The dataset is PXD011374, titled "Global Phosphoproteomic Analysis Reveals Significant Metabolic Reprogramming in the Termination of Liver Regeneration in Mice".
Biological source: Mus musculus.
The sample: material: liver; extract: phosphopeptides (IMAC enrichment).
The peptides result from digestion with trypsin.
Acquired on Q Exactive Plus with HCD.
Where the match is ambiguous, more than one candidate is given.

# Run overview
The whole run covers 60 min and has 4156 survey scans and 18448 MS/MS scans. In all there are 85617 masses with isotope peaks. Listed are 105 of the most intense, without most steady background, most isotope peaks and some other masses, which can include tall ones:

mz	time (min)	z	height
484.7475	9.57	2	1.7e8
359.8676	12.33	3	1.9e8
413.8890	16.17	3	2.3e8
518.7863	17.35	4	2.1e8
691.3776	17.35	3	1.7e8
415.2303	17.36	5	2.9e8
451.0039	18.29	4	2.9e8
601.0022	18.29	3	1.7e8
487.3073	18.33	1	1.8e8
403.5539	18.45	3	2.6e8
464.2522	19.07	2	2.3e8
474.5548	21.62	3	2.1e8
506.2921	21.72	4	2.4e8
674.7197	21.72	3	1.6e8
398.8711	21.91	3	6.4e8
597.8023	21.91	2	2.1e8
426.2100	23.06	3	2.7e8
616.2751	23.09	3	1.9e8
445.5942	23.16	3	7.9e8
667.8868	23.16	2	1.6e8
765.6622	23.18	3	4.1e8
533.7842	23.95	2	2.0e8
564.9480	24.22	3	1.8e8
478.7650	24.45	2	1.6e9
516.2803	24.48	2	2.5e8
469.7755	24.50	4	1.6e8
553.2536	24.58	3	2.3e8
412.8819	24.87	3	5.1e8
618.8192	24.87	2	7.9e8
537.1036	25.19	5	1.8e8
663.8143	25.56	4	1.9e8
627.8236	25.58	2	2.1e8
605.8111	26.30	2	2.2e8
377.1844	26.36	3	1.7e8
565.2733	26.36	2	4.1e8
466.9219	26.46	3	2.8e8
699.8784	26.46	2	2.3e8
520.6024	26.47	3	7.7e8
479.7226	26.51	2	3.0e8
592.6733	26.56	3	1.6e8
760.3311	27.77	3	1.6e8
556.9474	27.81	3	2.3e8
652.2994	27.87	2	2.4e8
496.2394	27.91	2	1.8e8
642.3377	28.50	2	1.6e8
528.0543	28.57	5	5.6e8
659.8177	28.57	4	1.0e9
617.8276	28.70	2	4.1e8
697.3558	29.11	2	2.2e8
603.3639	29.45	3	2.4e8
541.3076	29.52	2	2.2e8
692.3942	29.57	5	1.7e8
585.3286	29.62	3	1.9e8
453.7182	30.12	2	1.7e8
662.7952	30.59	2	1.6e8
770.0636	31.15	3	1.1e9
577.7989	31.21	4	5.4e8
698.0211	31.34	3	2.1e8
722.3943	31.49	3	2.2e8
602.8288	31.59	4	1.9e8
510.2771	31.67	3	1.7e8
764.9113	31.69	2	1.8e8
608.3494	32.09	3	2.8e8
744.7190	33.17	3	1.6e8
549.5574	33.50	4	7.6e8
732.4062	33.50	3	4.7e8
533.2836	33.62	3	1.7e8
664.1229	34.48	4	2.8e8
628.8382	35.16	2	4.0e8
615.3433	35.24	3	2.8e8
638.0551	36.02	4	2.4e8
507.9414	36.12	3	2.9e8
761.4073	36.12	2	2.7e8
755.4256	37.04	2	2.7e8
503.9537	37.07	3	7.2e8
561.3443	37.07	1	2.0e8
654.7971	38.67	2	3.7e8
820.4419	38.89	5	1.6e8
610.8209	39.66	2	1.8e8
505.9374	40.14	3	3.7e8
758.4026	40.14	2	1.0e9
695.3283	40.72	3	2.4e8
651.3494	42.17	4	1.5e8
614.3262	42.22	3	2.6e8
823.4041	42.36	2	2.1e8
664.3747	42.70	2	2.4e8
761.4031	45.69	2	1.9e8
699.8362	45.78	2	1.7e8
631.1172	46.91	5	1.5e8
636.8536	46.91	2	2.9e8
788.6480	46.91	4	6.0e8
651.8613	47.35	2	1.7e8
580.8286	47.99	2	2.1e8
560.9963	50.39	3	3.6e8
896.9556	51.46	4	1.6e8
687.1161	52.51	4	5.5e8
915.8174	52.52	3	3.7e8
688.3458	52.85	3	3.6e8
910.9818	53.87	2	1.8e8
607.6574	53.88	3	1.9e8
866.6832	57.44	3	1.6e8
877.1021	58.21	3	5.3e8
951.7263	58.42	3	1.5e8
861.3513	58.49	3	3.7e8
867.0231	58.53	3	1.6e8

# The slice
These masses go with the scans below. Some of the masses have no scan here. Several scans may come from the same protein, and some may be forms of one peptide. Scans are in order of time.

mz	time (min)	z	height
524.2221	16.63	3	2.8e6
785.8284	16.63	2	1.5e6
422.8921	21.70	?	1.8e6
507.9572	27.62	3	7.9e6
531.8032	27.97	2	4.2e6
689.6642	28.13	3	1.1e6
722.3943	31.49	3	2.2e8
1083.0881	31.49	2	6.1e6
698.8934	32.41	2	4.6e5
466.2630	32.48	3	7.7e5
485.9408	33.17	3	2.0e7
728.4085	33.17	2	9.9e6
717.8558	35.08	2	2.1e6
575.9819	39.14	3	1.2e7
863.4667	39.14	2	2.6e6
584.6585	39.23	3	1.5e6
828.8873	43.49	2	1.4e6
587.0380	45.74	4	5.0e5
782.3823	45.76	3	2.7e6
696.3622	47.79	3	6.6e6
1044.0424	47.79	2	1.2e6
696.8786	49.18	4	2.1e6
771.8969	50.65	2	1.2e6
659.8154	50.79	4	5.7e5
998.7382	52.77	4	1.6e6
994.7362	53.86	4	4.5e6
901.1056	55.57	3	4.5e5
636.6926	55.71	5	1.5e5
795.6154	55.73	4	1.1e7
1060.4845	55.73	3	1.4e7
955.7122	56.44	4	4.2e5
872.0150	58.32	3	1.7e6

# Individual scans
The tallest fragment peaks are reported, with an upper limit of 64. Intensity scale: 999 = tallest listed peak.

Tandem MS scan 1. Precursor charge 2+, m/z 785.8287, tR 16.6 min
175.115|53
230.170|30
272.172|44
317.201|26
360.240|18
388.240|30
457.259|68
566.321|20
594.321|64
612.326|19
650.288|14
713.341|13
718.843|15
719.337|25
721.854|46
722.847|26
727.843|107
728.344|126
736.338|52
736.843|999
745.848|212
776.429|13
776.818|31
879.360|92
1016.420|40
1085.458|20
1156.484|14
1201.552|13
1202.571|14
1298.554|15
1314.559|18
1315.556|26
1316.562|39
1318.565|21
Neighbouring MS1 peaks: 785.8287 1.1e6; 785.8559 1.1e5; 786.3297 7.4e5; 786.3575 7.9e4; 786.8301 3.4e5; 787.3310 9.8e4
Possible peptides:
1. [TMT6plex]-SAS[Phospho]HPGSC[Carbamidomethyl]SSER	high
Source protein: Pleckstrin homology domain-containing family A member 3 (Plekha3, Q9ERS4)
Labelled peaks:
mz,ion
230.170,cleaved tag
317.201,b1
360.240,a2
388.240,b2
457.259,b3-H3PO4
594.321,b4-H3PO4
736.843,parent-H3PO4^2+
776.818,parent-H2O^2+
879.360,y8
1016.420,y9
1085.458,y10-H3PO4
1156.484,y11-H3PO4
1298.554,b11-H3PO4

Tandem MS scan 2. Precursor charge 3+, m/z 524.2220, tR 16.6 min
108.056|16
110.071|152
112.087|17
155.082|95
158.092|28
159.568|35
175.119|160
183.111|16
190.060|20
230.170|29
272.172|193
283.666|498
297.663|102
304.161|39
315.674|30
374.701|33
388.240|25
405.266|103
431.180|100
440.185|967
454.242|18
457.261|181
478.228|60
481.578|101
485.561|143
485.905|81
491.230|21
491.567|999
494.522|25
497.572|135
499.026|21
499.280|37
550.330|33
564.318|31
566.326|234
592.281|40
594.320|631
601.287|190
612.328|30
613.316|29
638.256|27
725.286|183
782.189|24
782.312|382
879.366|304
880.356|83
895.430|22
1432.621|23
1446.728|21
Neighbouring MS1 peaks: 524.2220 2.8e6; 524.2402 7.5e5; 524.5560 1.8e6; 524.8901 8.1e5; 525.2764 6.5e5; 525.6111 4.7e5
Possible peptides:
1. [TMT6plex]-SAS[Phospho]HPGSC[Carbamidomethyl]SSER	very high
Source protein: Pleckstrin homology domain-containing family A member 3 (Plekha3, Q9ERS4)
Labelled peaks:
mz,ion
110.071,immonium H
112.087,immonium R-NH3
155.082,internal PG
158.092,y1-NH3
175.119,y1
230.170,cleaved tag
297.663,b4-H3PO4^2+
304.161,y2
374.701,b6-H3PO4^2+
388.240,b2
431.180,y8-H2O^2+
440.185,y8^2+
457.261,b3-H3PO4
478.228,y4
491.567,parent-H3PO4^3+
594.320,b4-H3PO4
638.256,y5
725.286,y6
782.312,y7
879.366,y8

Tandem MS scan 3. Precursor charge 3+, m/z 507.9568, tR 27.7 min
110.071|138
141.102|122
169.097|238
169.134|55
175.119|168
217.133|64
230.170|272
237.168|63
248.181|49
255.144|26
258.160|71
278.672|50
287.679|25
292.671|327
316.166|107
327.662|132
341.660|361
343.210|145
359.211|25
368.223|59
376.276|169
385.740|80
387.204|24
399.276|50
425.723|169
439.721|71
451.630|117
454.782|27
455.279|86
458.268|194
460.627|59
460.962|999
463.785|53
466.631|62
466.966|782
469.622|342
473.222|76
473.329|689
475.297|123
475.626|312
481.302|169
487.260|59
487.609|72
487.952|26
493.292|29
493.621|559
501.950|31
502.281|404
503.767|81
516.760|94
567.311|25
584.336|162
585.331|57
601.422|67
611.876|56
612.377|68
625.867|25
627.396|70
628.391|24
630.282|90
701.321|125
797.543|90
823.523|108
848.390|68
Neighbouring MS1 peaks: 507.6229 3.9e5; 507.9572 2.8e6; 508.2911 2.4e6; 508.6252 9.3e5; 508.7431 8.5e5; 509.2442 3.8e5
Possible peptides: none found

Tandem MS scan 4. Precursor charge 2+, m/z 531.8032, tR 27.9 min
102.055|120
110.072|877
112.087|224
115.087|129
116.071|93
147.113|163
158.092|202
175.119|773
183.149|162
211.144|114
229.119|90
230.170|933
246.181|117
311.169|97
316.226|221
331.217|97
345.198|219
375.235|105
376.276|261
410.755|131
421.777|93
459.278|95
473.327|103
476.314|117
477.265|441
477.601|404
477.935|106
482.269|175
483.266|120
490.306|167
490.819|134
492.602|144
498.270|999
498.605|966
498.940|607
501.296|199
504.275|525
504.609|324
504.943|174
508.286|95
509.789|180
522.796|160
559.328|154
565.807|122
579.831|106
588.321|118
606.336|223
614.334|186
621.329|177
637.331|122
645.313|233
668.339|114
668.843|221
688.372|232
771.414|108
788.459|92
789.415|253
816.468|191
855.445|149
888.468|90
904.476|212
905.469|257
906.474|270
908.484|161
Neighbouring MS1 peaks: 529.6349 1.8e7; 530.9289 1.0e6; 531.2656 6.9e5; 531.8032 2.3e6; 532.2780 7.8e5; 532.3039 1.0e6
Possible peptides:
1. [TMT6plex]-TVEETVR	very high
Source protein: Threonine--tRNA ligase 1, cytoplasmic (Tars1, Q9D0R2)
Labelled peaks:
mz,ion
102.055,immonium E
112.087,immonium R-NH3
158.092,y1-NH3
175.119,y1
230.170,cleaved tag
331.217,b1
375.235,y3
504.275,y4
522.796,parent-H2O^2+
559.328,b3
688.372,b4
771.414,b5-H2O
789.415,b5

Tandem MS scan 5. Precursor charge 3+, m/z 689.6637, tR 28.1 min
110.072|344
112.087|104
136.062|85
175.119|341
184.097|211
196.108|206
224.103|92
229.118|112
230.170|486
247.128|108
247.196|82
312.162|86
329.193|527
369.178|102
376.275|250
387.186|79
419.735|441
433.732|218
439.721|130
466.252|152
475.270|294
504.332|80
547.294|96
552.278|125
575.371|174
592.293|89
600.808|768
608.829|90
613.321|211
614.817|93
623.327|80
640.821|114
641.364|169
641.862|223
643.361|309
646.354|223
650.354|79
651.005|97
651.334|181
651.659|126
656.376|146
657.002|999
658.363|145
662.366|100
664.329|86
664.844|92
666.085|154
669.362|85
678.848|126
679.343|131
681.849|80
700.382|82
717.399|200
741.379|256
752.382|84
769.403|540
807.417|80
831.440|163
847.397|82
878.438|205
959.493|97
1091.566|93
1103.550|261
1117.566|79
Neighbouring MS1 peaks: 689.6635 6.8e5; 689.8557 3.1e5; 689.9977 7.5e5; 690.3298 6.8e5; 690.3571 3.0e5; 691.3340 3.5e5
Possible peptides:
1. [TMT6plex]-GSTPAGS[Phospho]PPQHQFHPGR	very high
Source protein: Terminal nucleotidyltransferase 4A (Tent4a, Q6PB75)
Labelled peaks:
mz,ion
110.072,immonium H
112.087,immonium R-NH3
175.119,y1
230.170,cleaved tag
329.193,y3
439.721,y7^2+
466.252,y4
475.270,b3
552.278,y9^2+
592.293,y10-NH3^2+
600.808,y10^2+
613.321,y5
614.817,b11-H3PO4^2+
643.361,b5
657.002,parent-H3PO4^3+
678.848,b12-H3PO4^2+
700.382,b6
741.379,y6
752.382,b13-H3PO4^2+
769.403,b7-H3PO4
878.438,y7
1091.566,b10-H3PO4
1103.550,y9

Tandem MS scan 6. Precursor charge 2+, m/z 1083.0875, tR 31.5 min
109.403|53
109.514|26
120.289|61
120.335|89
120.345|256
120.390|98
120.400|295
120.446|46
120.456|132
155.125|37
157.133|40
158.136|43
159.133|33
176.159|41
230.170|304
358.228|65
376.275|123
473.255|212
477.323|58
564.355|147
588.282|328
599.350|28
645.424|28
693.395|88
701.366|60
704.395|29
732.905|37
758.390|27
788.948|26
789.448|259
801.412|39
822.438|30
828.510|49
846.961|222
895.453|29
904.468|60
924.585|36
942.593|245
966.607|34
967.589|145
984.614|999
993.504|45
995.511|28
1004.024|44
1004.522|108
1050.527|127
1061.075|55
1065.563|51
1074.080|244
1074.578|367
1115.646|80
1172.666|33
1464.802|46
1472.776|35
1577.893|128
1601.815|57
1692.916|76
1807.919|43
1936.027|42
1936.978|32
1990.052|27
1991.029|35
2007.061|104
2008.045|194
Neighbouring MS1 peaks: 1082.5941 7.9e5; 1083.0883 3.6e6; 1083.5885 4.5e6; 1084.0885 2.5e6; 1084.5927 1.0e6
Possible peptides:
1. [TMT6plex]-QDDLGK[TMT6plex]GGNEESTK[TMT6plex]	very high
Source protein: Superoxide dismutase [Cu-Zn] (Sod1, P08228)
Labelled peaks:
mz,ion
230.170,cleaved tag
358.228,b1
376.275,y1
473.255,b2
477.323,y2
564.355,y3
588.282,b3
693.395,y4
701.366,b4
704.395,y9^2+
732.905,y10^2+
758.390,b5
789.448,y11^2+
801.412,b11^2+
822.438,y5
846.961,y12^2+
895.453,b13^2+
904.468,y13^2+
993.504,y7
1050.527,y8
1074.080,parent-H2O^2+
1074.578,parent-NH3^2+
1115.646,b6
1172.666,b7
1464.802,y10
1472.776,b10
1577.893,y11
1601.815,b11
1692.916,y12

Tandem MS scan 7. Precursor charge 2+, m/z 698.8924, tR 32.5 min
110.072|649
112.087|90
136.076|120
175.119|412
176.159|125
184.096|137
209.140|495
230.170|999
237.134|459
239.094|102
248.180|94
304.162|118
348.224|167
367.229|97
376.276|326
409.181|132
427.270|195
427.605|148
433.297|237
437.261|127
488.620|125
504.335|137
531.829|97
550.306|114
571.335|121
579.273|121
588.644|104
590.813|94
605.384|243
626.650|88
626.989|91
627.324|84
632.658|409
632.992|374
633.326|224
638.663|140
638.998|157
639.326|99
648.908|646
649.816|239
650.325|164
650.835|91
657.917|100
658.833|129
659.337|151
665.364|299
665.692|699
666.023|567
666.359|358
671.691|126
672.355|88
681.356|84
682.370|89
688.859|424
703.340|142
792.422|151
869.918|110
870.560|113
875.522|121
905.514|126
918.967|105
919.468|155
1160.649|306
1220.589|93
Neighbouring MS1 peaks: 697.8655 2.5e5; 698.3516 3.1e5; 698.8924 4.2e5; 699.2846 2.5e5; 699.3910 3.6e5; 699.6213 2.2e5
Possible peptides:
1. HVGDLGNVTAGK[TMT6plex]	very high
Source protein: Superoxide dismutase [Cu-Zn] (Sod1, P08228)
Labelled peaks:
mz,ion
110.072,immonium H
209.140,a2
230.170,cleaved tag
237.134,b2
376.276,y1
409.181,b4
433.297,y2
504.335,y3
605.384,y4
875.522,y7
1160.649,y10

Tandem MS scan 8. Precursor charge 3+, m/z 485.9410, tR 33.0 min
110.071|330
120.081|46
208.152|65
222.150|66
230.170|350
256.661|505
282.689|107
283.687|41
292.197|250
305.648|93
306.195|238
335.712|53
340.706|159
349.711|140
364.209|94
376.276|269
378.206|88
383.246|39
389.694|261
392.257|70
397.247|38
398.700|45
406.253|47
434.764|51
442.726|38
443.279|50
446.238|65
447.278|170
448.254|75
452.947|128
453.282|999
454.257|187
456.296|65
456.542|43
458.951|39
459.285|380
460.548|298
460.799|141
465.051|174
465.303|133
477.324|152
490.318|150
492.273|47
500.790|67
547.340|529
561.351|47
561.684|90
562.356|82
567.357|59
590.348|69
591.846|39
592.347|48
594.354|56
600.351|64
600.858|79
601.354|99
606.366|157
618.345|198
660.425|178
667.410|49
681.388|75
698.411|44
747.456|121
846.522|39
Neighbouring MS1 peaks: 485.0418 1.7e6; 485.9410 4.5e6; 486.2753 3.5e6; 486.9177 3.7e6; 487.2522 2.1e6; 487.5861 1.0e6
Possible peptides:
1. [TMT6plex]-RGS[Phospho]VSLGNK[TMT6plex]	very high
Source protein: Sorbitol dehydrogenase (Sord, Q64442)
Labelled peaks:
mz,ion
222.150,b2^2+
230.170,cleaved tag
256.661,b3-H3PO4^2+
305.648,b3^2+
306.195,b4-H3PO4^2+
349.711,b5-H3PO4^2+
376.276,y1
389.694,b5-H2O^2+
398.700,b5^2+
406.253,b6-H3PO4^2+
434.764,b7-H3PO4^2+
446.238,b6-H2O^2+
453.282,parent-H3PO4^3+
490.318,y2
547.340,y3
660.425,y4
698.411,b5-H3PO4
747.456,y5
846.522,y6

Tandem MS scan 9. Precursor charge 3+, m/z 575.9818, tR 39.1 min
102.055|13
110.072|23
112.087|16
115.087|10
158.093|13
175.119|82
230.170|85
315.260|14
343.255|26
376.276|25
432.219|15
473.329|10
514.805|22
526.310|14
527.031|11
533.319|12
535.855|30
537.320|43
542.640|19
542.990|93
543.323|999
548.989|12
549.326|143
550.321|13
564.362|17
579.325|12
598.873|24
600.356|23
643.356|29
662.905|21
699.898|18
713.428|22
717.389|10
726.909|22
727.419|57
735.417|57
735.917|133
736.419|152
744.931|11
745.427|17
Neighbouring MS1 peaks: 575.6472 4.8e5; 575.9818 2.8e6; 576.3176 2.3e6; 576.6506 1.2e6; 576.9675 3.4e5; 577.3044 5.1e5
Possible peptides:
1. [TMT6plex]-IQELK[TMT6plex]GS[Phospho]QER	very high
Source protein: Pyrethroid hydrolase Ces2e (Ces2e, Q8BK48)
Labelled peaks:
mz,ion
102.055,immonium E
112.087,immonium R-NH3
158.093,y1-NH3
175.119,y1
230.170,cleaved tag
315.260,a1
343.255,b1
432.219,y3
514.805,y7-H3PO4^2+
535.855,b5^2+
543.323,parent-H3PO4^3+
564.362,b6^2+
579.325,y8-H3PO4^2+
598.873,b7-H3PO4^2+
600.356,b3
643.356,y9-H3PO4^2+
662.905,b8-H3PO4^2+
727.419,b9-H3PO4^2+

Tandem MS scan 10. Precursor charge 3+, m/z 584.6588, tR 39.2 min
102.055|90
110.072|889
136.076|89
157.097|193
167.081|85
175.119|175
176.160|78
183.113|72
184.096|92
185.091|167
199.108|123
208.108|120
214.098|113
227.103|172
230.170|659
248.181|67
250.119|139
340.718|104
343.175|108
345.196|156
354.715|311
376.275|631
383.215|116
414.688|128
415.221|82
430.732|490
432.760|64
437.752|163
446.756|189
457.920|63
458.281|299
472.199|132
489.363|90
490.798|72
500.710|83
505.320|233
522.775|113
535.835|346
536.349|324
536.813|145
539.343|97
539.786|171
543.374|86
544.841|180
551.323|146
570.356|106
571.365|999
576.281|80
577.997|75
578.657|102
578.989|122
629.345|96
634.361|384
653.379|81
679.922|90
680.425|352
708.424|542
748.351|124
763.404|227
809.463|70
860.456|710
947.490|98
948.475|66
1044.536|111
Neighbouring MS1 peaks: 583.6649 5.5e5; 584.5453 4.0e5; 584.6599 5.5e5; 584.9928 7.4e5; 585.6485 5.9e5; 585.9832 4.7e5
Possible peptides:
1. [TMT6plex]-DLLHPSPEEEK[TMT6plex]	very high
Source protein: Small ribosomal subunit protein eS27 (Rps27, Q6ZWU9)
Labelled peaks:
mz,ion
102.055,immonium E
110.072,immonium H
157.097,internal PS-CO
167.081,internal PS-H2O
185.091,internal PS
199.108,internal PE-CO
227.103,internal PE
230.170,cleaved tag
345.196,b1
354.715,b4^2+
376.275,y1
430.732,y5^2+
437.752,b6-H2O^2+
446.756,b6^2+
458.281,b2
505.320,y2
522.775,y7^2+
543.374,a3
571.365,b3
578.657,parent-H2O^3+
578.989,parent-H2O^3+ 13C
634.361,y3
680.425,a4
708.424,b4
763.404,y4
860.456,y5
947.490,y6
1044.536,y7

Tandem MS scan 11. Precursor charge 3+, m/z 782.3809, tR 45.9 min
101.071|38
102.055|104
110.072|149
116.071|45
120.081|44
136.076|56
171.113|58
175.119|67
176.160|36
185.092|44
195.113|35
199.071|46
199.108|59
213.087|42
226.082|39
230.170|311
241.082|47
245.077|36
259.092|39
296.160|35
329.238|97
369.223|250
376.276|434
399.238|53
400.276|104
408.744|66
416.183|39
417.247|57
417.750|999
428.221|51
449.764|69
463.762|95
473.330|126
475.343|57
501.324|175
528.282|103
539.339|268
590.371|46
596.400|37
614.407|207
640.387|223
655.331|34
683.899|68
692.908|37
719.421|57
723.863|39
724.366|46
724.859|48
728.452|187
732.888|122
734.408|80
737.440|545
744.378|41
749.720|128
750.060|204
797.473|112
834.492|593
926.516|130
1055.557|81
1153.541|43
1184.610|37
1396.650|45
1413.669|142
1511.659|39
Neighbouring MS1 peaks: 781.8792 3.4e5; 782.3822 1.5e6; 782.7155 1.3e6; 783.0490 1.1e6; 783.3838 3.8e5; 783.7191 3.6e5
Possible peptides:
1. [TMT6plex]-VATLNS[Phospho]EEENDPPTYK[TMT6plex]	very high
Source protein: Vigilin (Hdlbp, Q8VDJ3)
Labelled peaks:
mz,ion
102.055,immonium E
136.076,immonium Y
171.113,internal PT-CO
185.092,internal DP-CO
195.113,internal PP
199.108,internal PT
213.087,internal DP
230.170,cleaved tag
241.082,internal EE-H2O
259.092,internal EE
296.160,internal PPT
329.238,b1
369.223,y4^2+
376.276,y1
400.276,b2
408.744,y5-H2O^2+
417.750,y5^2+
473.330,a3
501.324,b3
539.339,y2
596.400,b4-H2O
614.407,b4
640.387,y3
728.452,b5
737.440,y4
749.720,parent-H3PO4^3+
750.060,parent-H3PO4^3+ 13C
797.473,b6-H3PO4
834.492,y5
926.516,b7-H3PO4
1055.557,b8-H3PO4
1153.541,b8
1184.610,b9-H3PO4
1413.669,b11-H3PO4
1511.659,b11

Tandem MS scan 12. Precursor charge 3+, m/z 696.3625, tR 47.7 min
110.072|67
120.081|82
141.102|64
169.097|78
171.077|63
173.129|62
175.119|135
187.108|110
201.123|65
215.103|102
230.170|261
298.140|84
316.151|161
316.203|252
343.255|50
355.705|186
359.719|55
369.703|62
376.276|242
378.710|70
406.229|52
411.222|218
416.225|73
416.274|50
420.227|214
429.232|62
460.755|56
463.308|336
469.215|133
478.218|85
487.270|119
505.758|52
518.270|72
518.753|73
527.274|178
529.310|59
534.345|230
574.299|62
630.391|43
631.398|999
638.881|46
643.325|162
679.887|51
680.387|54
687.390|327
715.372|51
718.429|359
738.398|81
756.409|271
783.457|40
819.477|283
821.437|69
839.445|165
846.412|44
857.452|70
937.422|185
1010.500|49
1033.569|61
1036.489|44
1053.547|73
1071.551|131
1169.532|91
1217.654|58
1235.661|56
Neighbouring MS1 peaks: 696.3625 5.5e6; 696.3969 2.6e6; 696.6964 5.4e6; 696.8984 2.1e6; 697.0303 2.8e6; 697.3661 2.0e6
Possible peptides:
1. [TMT6plex]-ADASS[Phospho]LTVDVTSPASK[TMT6plex]	high
2. [TMT6plex]-ADAS[Phospho]SLTVDVTSPASK[TMT6plex]	very low
The doubt is over which residue is modified.
Source protein: Golgi reassembly-stacking protein 2 (Gorasp2, Q99JX3)
Labelled peaks (first sequence):
mz,ion
141.102,internal PA-CO
169.097,internal PA
173.129,internal TV-CO
187.108,internal VD-CO
201.123,internal TV
215.103,internal VD
230.170,cleaved tag
298.140,internal TVD-H2O
316.151,internal TVD
316.203,y4^2+
359.719,y5^2+
376.276,y1
429.232,internal LTVD
463.308,y2
487.270,b3
534.345,y3
574.299,b4
631.398,y4
643.325,b5-H3PO4
718.429,y5
756.409,b6-H3PO4
819.477,y6
857.452,b7-H3PO4
937.422,b7-H2O
1033.569,y8
1036.489,b8-H2O
1071.551,b9-H3PO4
1169.532,b9

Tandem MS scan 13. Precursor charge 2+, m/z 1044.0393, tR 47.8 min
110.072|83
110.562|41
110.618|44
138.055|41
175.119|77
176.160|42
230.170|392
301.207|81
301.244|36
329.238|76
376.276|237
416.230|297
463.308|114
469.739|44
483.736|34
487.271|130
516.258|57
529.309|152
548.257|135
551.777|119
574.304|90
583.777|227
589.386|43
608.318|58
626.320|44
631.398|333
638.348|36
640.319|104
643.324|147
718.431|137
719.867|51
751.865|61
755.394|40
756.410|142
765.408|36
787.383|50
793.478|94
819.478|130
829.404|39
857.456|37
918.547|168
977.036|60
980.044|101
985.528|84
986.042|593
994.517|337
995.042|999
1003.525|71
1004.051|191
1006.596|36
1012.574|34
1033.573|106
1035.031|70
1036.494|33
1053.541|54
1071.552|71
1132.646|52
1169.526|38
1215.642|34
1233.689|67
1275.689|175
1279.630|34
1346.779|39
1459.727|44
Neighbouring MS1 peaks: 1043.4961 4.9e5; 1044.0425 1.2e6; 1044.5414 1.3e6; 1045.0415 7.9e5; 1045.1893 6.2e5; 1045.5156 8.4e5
Same neutral mass as scan 12, in a different charge state and at about the same time. Recurring here: scan 12's b4, b9, y1, y2, y4, y5, y6 and y8.
Possible peptides:
1. [TMT6plex]-ADASS[Phospho]LTVDVTSPASK[TMT6plex]	very high
Source protein: Golgi reassembly-stacking protein 2 (Gorasp2, Q99JX3)
Labelled peaks:
mz,ion
230.170,cleaved tag
301.207,b1
376.276,y1
416.230,b2
463.308,y2
487.271,b3
574.304,b4
631.398,y4
643.324,b5-H3PO4
718.431,y5
756.410,b6-H3PO4
819.478,y6
857.456,b7-H3PO4
918.547,y7
995.042,parent-H3PO4^2+
1033.573,y8
1035.031,parent-H2O^2+
1036.494,b8-H2O
1071.552,b9-H3PO4
1132.646,y9
1169.526,b9
1233.689,y10
1346.779,y11

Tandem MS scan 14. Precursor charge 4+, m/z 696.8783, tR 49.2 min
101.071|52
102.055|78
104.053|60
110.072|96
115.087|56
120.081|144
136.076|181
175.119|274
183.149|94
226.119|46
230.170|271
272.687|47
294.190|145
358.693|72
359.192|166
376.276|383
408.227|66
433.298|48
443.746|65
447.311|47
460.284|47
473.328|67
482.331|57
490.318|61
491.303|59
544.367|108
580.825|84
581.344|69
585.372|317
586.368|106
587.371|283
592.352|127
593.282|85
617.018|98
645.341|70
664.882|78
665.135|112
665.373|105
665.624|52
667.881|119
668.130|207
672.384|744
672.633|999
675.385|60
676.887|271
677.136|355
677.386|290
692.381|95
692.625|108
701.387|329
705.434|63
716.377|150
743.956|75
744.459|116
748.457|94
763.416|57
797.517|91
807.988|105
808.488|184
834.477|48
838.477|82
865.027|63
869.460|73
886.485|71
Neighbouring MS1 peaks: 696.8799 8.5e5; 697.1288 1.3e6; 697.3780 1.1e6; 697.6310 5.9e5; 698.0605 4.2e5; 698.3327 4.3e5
Possible peptides:
1. [TMT6plex]-IRPPPELETSLTERPSS[Phospho]PSLLR	moderate
2. [TMT6plex]-IRPPPELETSLTERPS[Phospho]SPSLLR	very low
The doubt is over which residue is modified.
Source protein: Transmembrane protein 237 (Tmem237, Q3V0J1)
Labelled peaks (first sequence):
mz,ion
102.055,immonium E
175.119,y1
230.170,cleaved tag
460.284,b6^2+
482.331,b2-NH3
581.344,b8^2+
585.372,y5
617.018,b14^3+
672.384,parent-H3PO4^4+
672.633,parent-H3PO4^4+ 13C
675.385,b10^2+
692.381,parent-H2O^4+
692.625,parent-NH3^4+
763.416,y14-H3PO4^2+
838.477,y8-H3PO4

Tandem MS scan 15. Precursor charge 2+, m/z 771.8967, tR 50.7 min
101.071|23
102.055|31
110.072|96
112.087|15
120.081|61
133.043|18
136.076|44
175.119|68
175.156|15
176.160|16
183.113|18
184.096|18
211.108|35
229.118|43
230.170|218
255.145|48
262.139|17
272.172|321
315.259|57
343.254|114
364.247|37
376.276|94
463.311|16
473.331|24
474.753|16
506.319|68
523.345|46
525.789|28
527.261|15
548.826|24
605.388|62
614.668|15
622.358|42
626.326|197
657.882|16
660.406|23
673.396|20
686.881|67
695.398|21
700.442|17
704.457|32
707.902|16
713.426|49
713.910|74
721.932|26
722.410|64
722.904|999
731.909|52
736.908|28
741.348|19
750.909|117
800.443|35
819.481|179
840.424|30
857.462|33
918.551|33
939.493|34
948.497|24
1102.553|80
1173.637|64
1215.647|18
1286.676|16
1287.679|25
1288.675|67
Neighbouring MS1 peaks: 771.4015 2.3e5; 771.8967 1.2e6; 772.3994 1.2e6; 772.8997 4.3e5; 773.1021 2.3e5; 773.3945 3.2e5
Possible peptides:
1. [TMT6plex]-IYVVDVGS[Phospho]EPR	high
Source protein: Selenium-binding protein 2 (Selenbp2, Q63836) (or a close relative)
Labelled peaks:
mz,ion
102.055,immonium E
112.087,immonium R-NH3
136.076,immonium Y
175.119,y1
230.170,cleaved tag
255.145,y2-NH3
272.172,y2
315.259,a1
343.254,b1
506.319,b2
527.261,y5-H3PO4
605.388,b3
626.326,y6-H3PO4
704.457,b4
722.904,parent-H3PO4^2+
741.348,y7-H3PO4
819.481,b5
840.424,y8-H3PO4
918.551,b6
939.493,y9-H3PO4
1102.553,y10-H3PO4
1173.637,b9-H3PO4

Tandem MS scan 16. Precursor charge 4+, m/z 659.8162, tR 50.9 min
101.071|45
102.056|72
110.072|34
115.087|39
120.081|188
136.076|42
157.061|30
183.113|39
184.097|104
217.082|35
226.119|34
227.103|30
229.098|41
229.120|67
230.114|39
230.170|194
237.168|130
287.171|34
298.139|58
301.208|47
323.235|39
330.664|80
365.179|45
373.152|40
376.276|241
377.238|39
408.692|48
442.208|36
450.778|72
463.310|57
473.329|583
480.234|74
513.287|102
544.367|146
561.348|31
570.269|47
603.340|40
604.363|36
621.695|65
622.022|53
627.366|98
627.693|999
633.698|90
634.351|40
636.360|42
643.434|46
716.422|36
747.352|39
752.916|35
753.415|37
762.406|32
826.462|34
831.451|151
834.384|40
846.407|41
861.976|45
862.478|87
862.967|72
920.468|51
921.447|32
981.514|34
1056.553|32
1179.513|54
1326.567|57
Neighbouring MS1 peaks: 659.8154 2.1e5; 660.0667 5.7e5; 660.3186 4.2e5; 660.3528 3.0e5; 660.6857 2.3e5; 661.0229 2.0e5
Possible peptides:
1. [TMT6plex]-APDM[Oxidation]SSSEEFPS[Phospho]FGAQVAPK[TMT6plex]	high
Source protein: Vigilin (Hdlbp, Q8VDJ3)
Labelled peaks:
mz,ion
101.071,immonium Q
102.056,immonium E
120.081,immonium F
230.170,cleaved tag
237.168,y2^2+
301.208,b1
376.276,y1
473.329,y2
513.287,b3
544.367,y3
643.434,y4
747.352,b5
834.384,b6
1179.513,b9
1326.567,b10

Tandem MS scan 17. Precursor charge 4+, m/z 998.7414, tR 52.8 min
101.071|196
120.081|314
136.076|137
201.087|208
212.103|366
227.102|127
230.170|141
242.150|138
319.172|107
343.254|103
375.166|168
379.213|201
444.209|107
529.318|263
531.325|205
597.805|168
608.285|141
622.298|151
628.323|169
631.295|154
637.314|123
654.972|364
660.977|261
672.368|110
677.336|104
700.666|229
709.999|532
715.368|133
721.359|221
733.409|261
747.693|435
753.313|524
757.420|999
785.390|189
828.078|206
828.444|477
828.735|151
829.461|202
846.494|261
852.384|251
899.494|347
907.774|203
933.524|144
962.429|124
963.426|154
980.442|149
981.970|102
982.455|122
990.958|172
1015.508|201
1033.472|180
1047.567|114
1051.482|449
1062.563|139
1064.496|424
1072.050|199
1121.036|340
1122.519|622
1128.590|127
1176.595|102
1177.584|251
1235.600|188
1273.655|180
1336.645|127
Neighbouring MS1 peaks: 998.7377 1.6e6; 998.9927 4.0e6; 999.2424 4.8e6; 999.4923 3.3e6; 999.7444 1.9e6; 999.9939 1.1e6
Possible peptides:
1. [TMT6plex]-RS[Phospho]SK[TMT6plex]EEADM[Oxidation]AYSAFLLQSSTIAAQVHDGPQEA	low
2. [TMT6plex]-RSS[Phospho]K[TMT6plex]EEADM[Oxidation]AYSAFLLQSSTIAAQVHDGPQEA	low
The doubt is over which residue is modified.
Source protein: Polymeric immunoglobulin receptor (Pigr, O70570)
Labelled peaks (first sequence):
mz,ion
101.071,immonium Q
120.081,immonium F
136.076,immonium Y
201.087,y2-H2O
230.170,cleaved tag
242.150,internal LQ
444.209,y4
608.285,b11^3+
622.298,b3-H2O
628.323,b6^2+
660.977,b13^3+
672.368,b8-H3PO4^2+
709.999,b14^3+
721.359,b8^2+
747.693,b15^3+
753.313,y7
785.390,b16^3+
828.078,b17^3+
852.384,y8
962.429,y9-H2O
963.426,y9-NH3
980.442,y9
982.455,b13-NH3^2+
990.958,b13^2+
1015.508,b14-H3PO4^2+
1033.472,y10-H2O
1051.482,y10
1064.496,b14^2+
1072.050,b15-H3PO4^2+
1121.036,b15^2+
1122.519,y11
1128.590,b16-H3PO4^2+
1177.584,b16^2+
1235.600,y12
1336.645,y13

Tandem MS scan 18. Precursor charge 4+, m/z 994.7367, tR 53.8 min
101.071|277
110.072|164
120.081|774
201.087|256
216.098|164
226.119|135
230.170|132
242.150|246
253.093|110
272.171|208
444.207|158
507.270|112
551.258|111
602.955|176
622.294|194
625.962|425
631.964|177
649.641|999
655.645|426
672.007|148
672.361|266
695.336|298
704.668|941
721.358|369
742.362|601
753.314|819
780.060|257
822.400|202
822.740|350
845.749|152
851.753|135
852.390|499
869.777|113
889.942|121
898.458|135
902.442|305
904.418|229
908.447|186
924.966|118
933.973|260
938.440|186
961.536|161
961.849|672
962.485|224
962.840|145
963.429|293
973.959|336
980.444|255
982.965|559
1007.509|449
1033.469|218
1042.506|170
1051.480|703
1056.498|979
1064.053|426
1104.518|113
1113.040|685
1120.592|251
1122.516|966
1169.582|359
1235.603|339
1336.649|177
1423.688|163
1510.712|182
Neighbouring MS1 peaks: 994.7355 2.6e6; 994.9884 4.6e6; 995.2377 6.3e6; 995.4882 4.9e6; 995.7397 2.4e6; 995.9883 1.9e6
Possible peptides:
1. [TMT6plex]-RS[Phospho]SK[TMT6plex]EEADMAYSAFLLQSSTIAAQVHDGPQEA	low
2. [TMT6plex]-RSS[Phospho]K[TMT6plex]EEADMAYSAFLLQSSTIAAQVHDGPQEA	low
The doubt is over which residue is modified.
Source protein: Polymeric immunoglobulin receptor (Pigr, O70570)
Labelled peaks (first sequence):
mz,ion
101.071,immonium Q
110.072,immonium H
120.081,immonium F
201.087,y2-H2O
216.098,internal QS
226.119,internal PQ
230.170,cleaved tag
242.150,internal LQ
253.093,internal HD
444.207,y4
602.955,b11^3+
622.294,b3-H2O
631.964,b12^3+
655.645,b13^3+
704.668,b14^3+
721.358,b8^2+
742.362,b15^3+
753.314,y7
780.060,b16^3+
822.400,b10^2+
822.740,b17^3+
851.753,b18^3+
852.390,y8
898.458,b12-H3PO4^2+
933.973,b13-H3PO4^2+
938.440,b12-H2O^2+
973.959,b13-H2O^2+
980.444,y9
982.965,b13^2+
1007.509,b14-H3PO4^2+
1033.469,y10-H2O
1051.480,y10
1056.498,b14^2+
1064.053,b15-H3PO4^2+
1113.040,b15^2+
1120.592,b16-H3PO4^2+
1122.516,y11
1169.582,b16^2+
1235.603,y12
1336.649,y13
1423.688,y14
1510.712,y15

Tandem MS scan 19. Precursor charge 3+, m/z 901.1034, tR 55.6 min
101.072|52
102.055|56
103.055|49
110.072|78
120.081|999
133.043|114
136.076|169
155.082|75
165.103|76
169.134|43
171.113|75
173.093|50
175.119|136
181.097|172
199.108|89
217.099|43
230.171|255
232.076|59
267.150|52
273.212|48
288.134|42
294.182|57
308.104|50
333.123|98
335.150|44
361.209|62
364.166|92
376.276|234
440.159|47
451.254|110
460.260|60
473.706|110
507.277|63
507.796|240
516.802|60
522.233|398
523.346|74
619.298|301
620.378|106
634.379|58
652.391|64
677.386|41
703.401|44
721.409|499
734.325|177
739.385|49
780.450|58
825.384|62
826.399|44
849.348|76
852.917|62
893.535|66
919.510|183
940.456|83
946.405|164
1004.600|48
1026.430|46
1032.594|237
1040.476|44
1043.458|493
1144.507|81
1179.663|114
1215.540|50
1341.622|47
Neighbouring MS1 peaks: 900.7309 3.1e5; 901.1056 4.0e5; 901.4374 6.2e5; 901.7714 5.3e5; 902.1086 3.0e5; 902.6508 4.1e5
Possible peptides:
1. [TMT6plex]-YNLTPTIFFC[Carbamidomethyl]ATPPDDGNLC[Carbamidomethyl]R	very high
Source protein: Sorbitol dehydrogenase (Sord, Q64442)
Labelled peaks:
mz,ion
120.081,immonium F
133.043,immonium C(cam)
136.076,immonium Y
155.082,internal AT-H2O
171.113,internal TP-CO
173.093,internal AT
175.119,y1
181.097,internal TP-H2O
199.108,internal TP
230.171,cleaved tag
232.076,internal C[Carbamidomethyl]A
308.104,internal FC[Carbamidomethyl]
333.123,internal C[Carbamidomethyl]AT
335.150,y2
473.706,y8^2+
507.277,b2
522.233,y9^2+
619.298,y5
703.401,b4-H2O
721.409,b4
734.325,y6
849.348,y7
919.510,b6
946.405,y8
1004.600,a7
1026.430,y9-NH3
1032.594,b7
1043.458,y9
1144.507,y10
1179.663,b8
1215.540,y11

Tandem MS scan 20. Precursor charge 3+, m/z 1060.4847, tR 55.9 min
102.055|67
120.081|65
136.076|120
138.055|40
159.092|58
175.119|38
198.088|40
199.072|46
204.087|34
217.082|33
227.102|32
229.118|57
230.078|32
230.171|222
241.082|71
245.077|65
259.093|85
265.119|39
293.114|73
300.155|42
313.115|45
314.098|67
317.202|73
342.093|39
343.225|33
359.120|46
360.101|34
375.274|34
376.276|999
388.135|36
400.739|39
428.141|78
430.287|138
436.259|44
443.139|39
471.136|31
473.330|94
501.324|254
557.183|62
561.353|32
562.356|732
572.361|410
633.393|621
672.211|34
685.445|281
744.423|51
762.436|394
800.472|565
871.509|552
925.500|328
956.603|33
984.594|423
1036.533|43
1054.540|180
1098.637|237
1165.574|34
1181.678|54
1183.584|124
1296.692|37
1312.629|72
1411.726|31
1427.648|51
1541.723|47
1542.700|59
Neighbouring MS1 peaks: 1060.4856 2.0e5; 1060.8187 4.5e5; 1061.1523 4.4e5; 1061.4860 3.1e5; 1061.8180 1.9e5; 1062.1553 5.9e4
Possible peptides:
1. [TMT6plex]-SLAALDALNT[Phospho]DDENDEEEYEAWK[TMT6plex]	very high
Source protein: Microfibrillar-associated protein 1A (Mfap1a, C0HKD8)
Labelled peaks:
mz,ion
102.055,immonium E
136.076,immonium Y
159.092,immonium W
217.082,internal DE-CO
229.118,internal LD
230.078,internal ND
230.171,cleaved tag
241.082,internal EE-H2O
245.077,internal DE
259.093,internal EE
265.119,internal EY-CO
293.114,internal EY
300.155,internal ALD
317.202,b1
359.120,internal DEN
376.276,y1
388.135,internal EEE
430.287,b2
473.330,a3
501.324,b3
562.356,y2
572.361,b4
633.393,y3
685.445,b5
744.423,y4-H2O
762.436,y4
800.472,b6
871.509,b7
925.500,y5
956.603,a8
984.594,b8
1036.533,y6-H2O
1054.540,y6
1098.637,b9
1165.574,y7-H2O
1181.678,b10-H3PO4
1183.584,y7
1296.692,b11-H3PO4
1312.629,y8
1411.726,b12-H3PO4
1427.648,y9

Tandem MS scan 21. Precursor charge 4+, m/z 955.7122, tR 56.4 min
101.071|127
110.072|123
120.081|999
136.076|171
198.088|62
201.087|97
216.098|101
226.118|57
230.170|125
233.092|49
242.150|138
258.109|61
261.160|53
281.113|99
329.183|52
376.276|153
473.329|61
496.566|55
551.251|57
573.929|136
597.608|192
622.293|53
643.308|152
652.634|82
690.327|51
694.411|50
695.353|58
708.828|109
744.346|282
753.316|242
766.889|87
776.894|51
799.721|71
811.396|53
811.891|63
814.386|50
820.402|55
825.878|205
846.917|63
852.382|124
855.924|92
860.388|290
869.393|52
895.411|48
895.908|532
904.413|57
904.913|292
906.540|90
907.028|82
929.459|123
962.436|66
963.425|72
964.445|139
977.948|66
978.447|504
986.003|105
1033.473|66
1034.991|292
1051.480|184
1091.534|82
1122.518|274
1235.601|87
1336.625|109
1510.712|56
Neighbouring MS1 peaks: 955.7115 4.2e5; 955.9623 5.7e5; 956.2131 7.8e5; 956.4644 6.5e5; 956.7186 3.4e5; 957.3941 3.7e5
Possible peptides:
1. [TMT6plex]-SS[Phospho]K[TMT6plex]EEADMAYSAFLLQSSTIAAQVHDGPQEA	moderate
2. [TMT6plex]-S[Phospho]SK[TMT6plex]EEADMAYSAFLLQSSTIAAQVHDGPQEA	very low
The doubt is over which residue is modified.
Source protein: Polymeric immunoglobulin receptor (Pigr, O70570)
Labelled peaks (first sequence):
mz,ion
101.071,immonium Q
110.072,immonium H
120.081,immonium F
136.076,immonium Y
198.088,internal QS-H2O
201.087,y2-H2O
216.098,internal QS
226.118,internal PQ
230.170,cleaved tag
242.150,internal LQ
258.109,internal QE
261.160,internal FL
329.183,internal LQS
643.308,b7^2+
695.353,b9-H3PO4^2+
708.828,b8^2+
744.346,b9^2+
753.316,y7
776.894,b10-H3PO4^2+
820.402,b11-H3PO4^2+
825.878,b10^2+
852.382,y8
855.924,b12-H3PO4^2+
860.388,b11-H2O^2+
869.393,b11^2+
895.908,b12-H2O^2+
904.913,b12^2+
929.459,b13-H3PO4^2+
962.436,y9-H2O
963.425,y9-NH3
978.447,b13^2+
986.003,b14-H3PO4^2+
1033.473,y10-H2O
1034.991,b14^2+
1051.480,y10
1091.534,b15^2+
1122.518,y11
1235.601,y12
1510.712,y15

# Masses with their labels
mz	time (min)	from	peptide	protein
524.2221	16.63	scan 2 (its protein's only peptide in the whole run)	[TMT6plex]-SAS[Phospho]HPGSC[Carbamidomethyl]SSER	Plekha3 (rests on one peptide)
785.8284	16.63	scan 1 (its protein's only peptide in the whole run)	[TMT6plex]-SAS[Phospho]HPGSC[Carbamidomethyl]SSER	Plekha3 (rests on one peptide)
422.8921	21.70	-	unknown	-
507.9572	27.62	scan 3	unknown	-
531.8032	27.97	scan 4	[TMT6plex]-TVEETVR	Tars1
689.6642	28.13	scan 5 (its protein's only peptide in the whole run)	[TMT6plex]-GSTPAGS[Phospho]PPQHQFHPGR	Tent4a (rests on one peptide)
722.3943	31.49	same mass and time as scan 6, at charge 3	[TMT6plex]-QDDLGK[TMT6plex]GGNEESTK[TMT6plex]	Sod1
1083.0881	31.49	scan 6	[TMT6plex]-QDDLGK[TMT6plex]GGNEESTK[TMT6plex]	Sod1
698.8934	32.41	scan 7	HVGDLGNVTAGK[TMT6plex]	Sod1
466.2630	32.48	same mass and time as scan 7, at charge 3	HVGDLGNVTAGK[TMT6plex]	Sod1
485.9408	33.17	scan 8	[TMT6plex]-RGS[Phospho]VSLGNK[TMT6plex]	Sord
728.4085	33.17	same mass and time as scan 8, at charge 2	[TMT6plex]-RGS[Phospho]VSLGNK[TMT6plex]	Sord
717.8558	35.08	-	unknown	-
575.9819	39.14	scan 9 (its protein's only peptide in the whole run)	[TMT6plex]-IQELK[TMT6plex]GS[Phospho]QER	Ces2e (rests on one peptide)
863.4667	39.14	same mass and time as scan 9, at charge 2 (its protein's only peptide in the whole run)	[TMT6plex]-IQELK[TMT6plex]GS[Phospho]QER	Ces2e (rests on one peptide)
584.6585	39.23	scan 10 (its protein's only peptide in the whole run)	[TMT6plex]-DLLHPSPEEEK[TMT6plex]	Rps27 (rests on one peptide)
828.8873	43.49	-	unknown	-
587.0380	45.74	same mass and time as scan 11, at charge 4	[TMT6plex]-VATLNS[Phospho]EEENDPPTYK[TMT6plex]	Hdlbp
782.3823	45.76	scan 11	[TMT6plex]-VATLNS[Phospho]EEENDPPTYK[TMT6plex]	Hdlbp
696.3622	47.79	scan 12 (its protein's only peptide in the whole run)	[TMT6plex]-ADASS[Phospho]LTVDVTSPASK[TMT6plex] (site uncertain)	Gorasp2 (rests on one peptide)
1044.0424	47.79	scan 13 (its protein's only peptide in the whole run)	[TMT6plex]-ADASS[Phospho]LTVDVTSPASK[TMT6plex]	Gorasp2 (rests on one peptide)
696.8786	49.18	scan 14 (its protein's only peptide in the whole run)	[TMT6plex]-IRPPPELETSLTERPSS[Phospho]PSLLR (site uncertain)	Tmem237 (rests on one peptide)
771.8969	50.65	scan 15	[TMT6plex]-IYVVDVGS[Phospho]EPR	Selenbp2 (or a close relative)
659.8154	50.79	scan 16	[TMT6plex]-APDM[Oxidation]SSSEEFPS[Phospho]FGAQVAPK[TMT6plex]	Hdlbp
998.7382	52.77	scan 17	[TMT6plex]-RS[Phospho]SK[TMT6plex]EEADM[Oxidation]AYSAFLLQSSTIAAQVHDGPQEA (site uncertain)	Pigr
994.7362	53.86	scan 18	[TMT6plex]-RS[Phospho]SK[TMT6plex]EEADMAYSAFLLQSSTIAAQVHDGPQEA (site uncertain)	Pigr
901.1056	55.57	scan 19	[TMT6plex]-YNLTPTIFFC[Carbamidomethyl]ATPPDDGNLC[Carbamidomethyl]R	Sord
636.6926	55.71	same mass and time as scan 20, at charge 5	[TMT6plex]-SLAALDALNT[Phospho]DDENDEEEYEAWK[TMT6plex]	Mfap1a
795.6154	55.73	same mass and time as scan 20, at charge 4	[TMT6plex]-SLAALDALNT[Phospho]DDENDEEEYEAWK[TMT6plex]	Mfap1a
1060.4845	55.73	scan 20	[TMT6plex]-SLAALDALNT[Phospho]DDENDEEEYEAWK[TMT6plex]	Mfap1a
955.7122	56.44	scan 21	[TMT6plex]-SS[Phospho]K[TMT6plex]EEADMAYSAFLLQSSTIAAQVHDGPQEA (site uncertain)	Pigr
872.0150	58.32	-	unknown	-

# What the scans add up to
- Scans 6 and 7: 2 peptides of Superoxide dismutase [Cu-Zn] (Sod1, P08228). These scans cover residues 81-92 and 124-137 of its 154 residues.
- Scans 8 and 19: 2 peptides of Sorbitol dehydrogenase (Sord, Q64442). These scans cover residues 111-131 and 167-175 of its 357 residues.
- Scans 11 and 16: 2 peptides of Vigilin (Hdlbp, Q8VDJ3). These scans cover residues 26-41 and 1241-1260 of its 1268 residues.
- Scans 17, 18 and 21: 2 peptides of Polymeric immunoglobulin receptor (Pigr, O70570). These scans cover residues 740-771 of its 771 residues.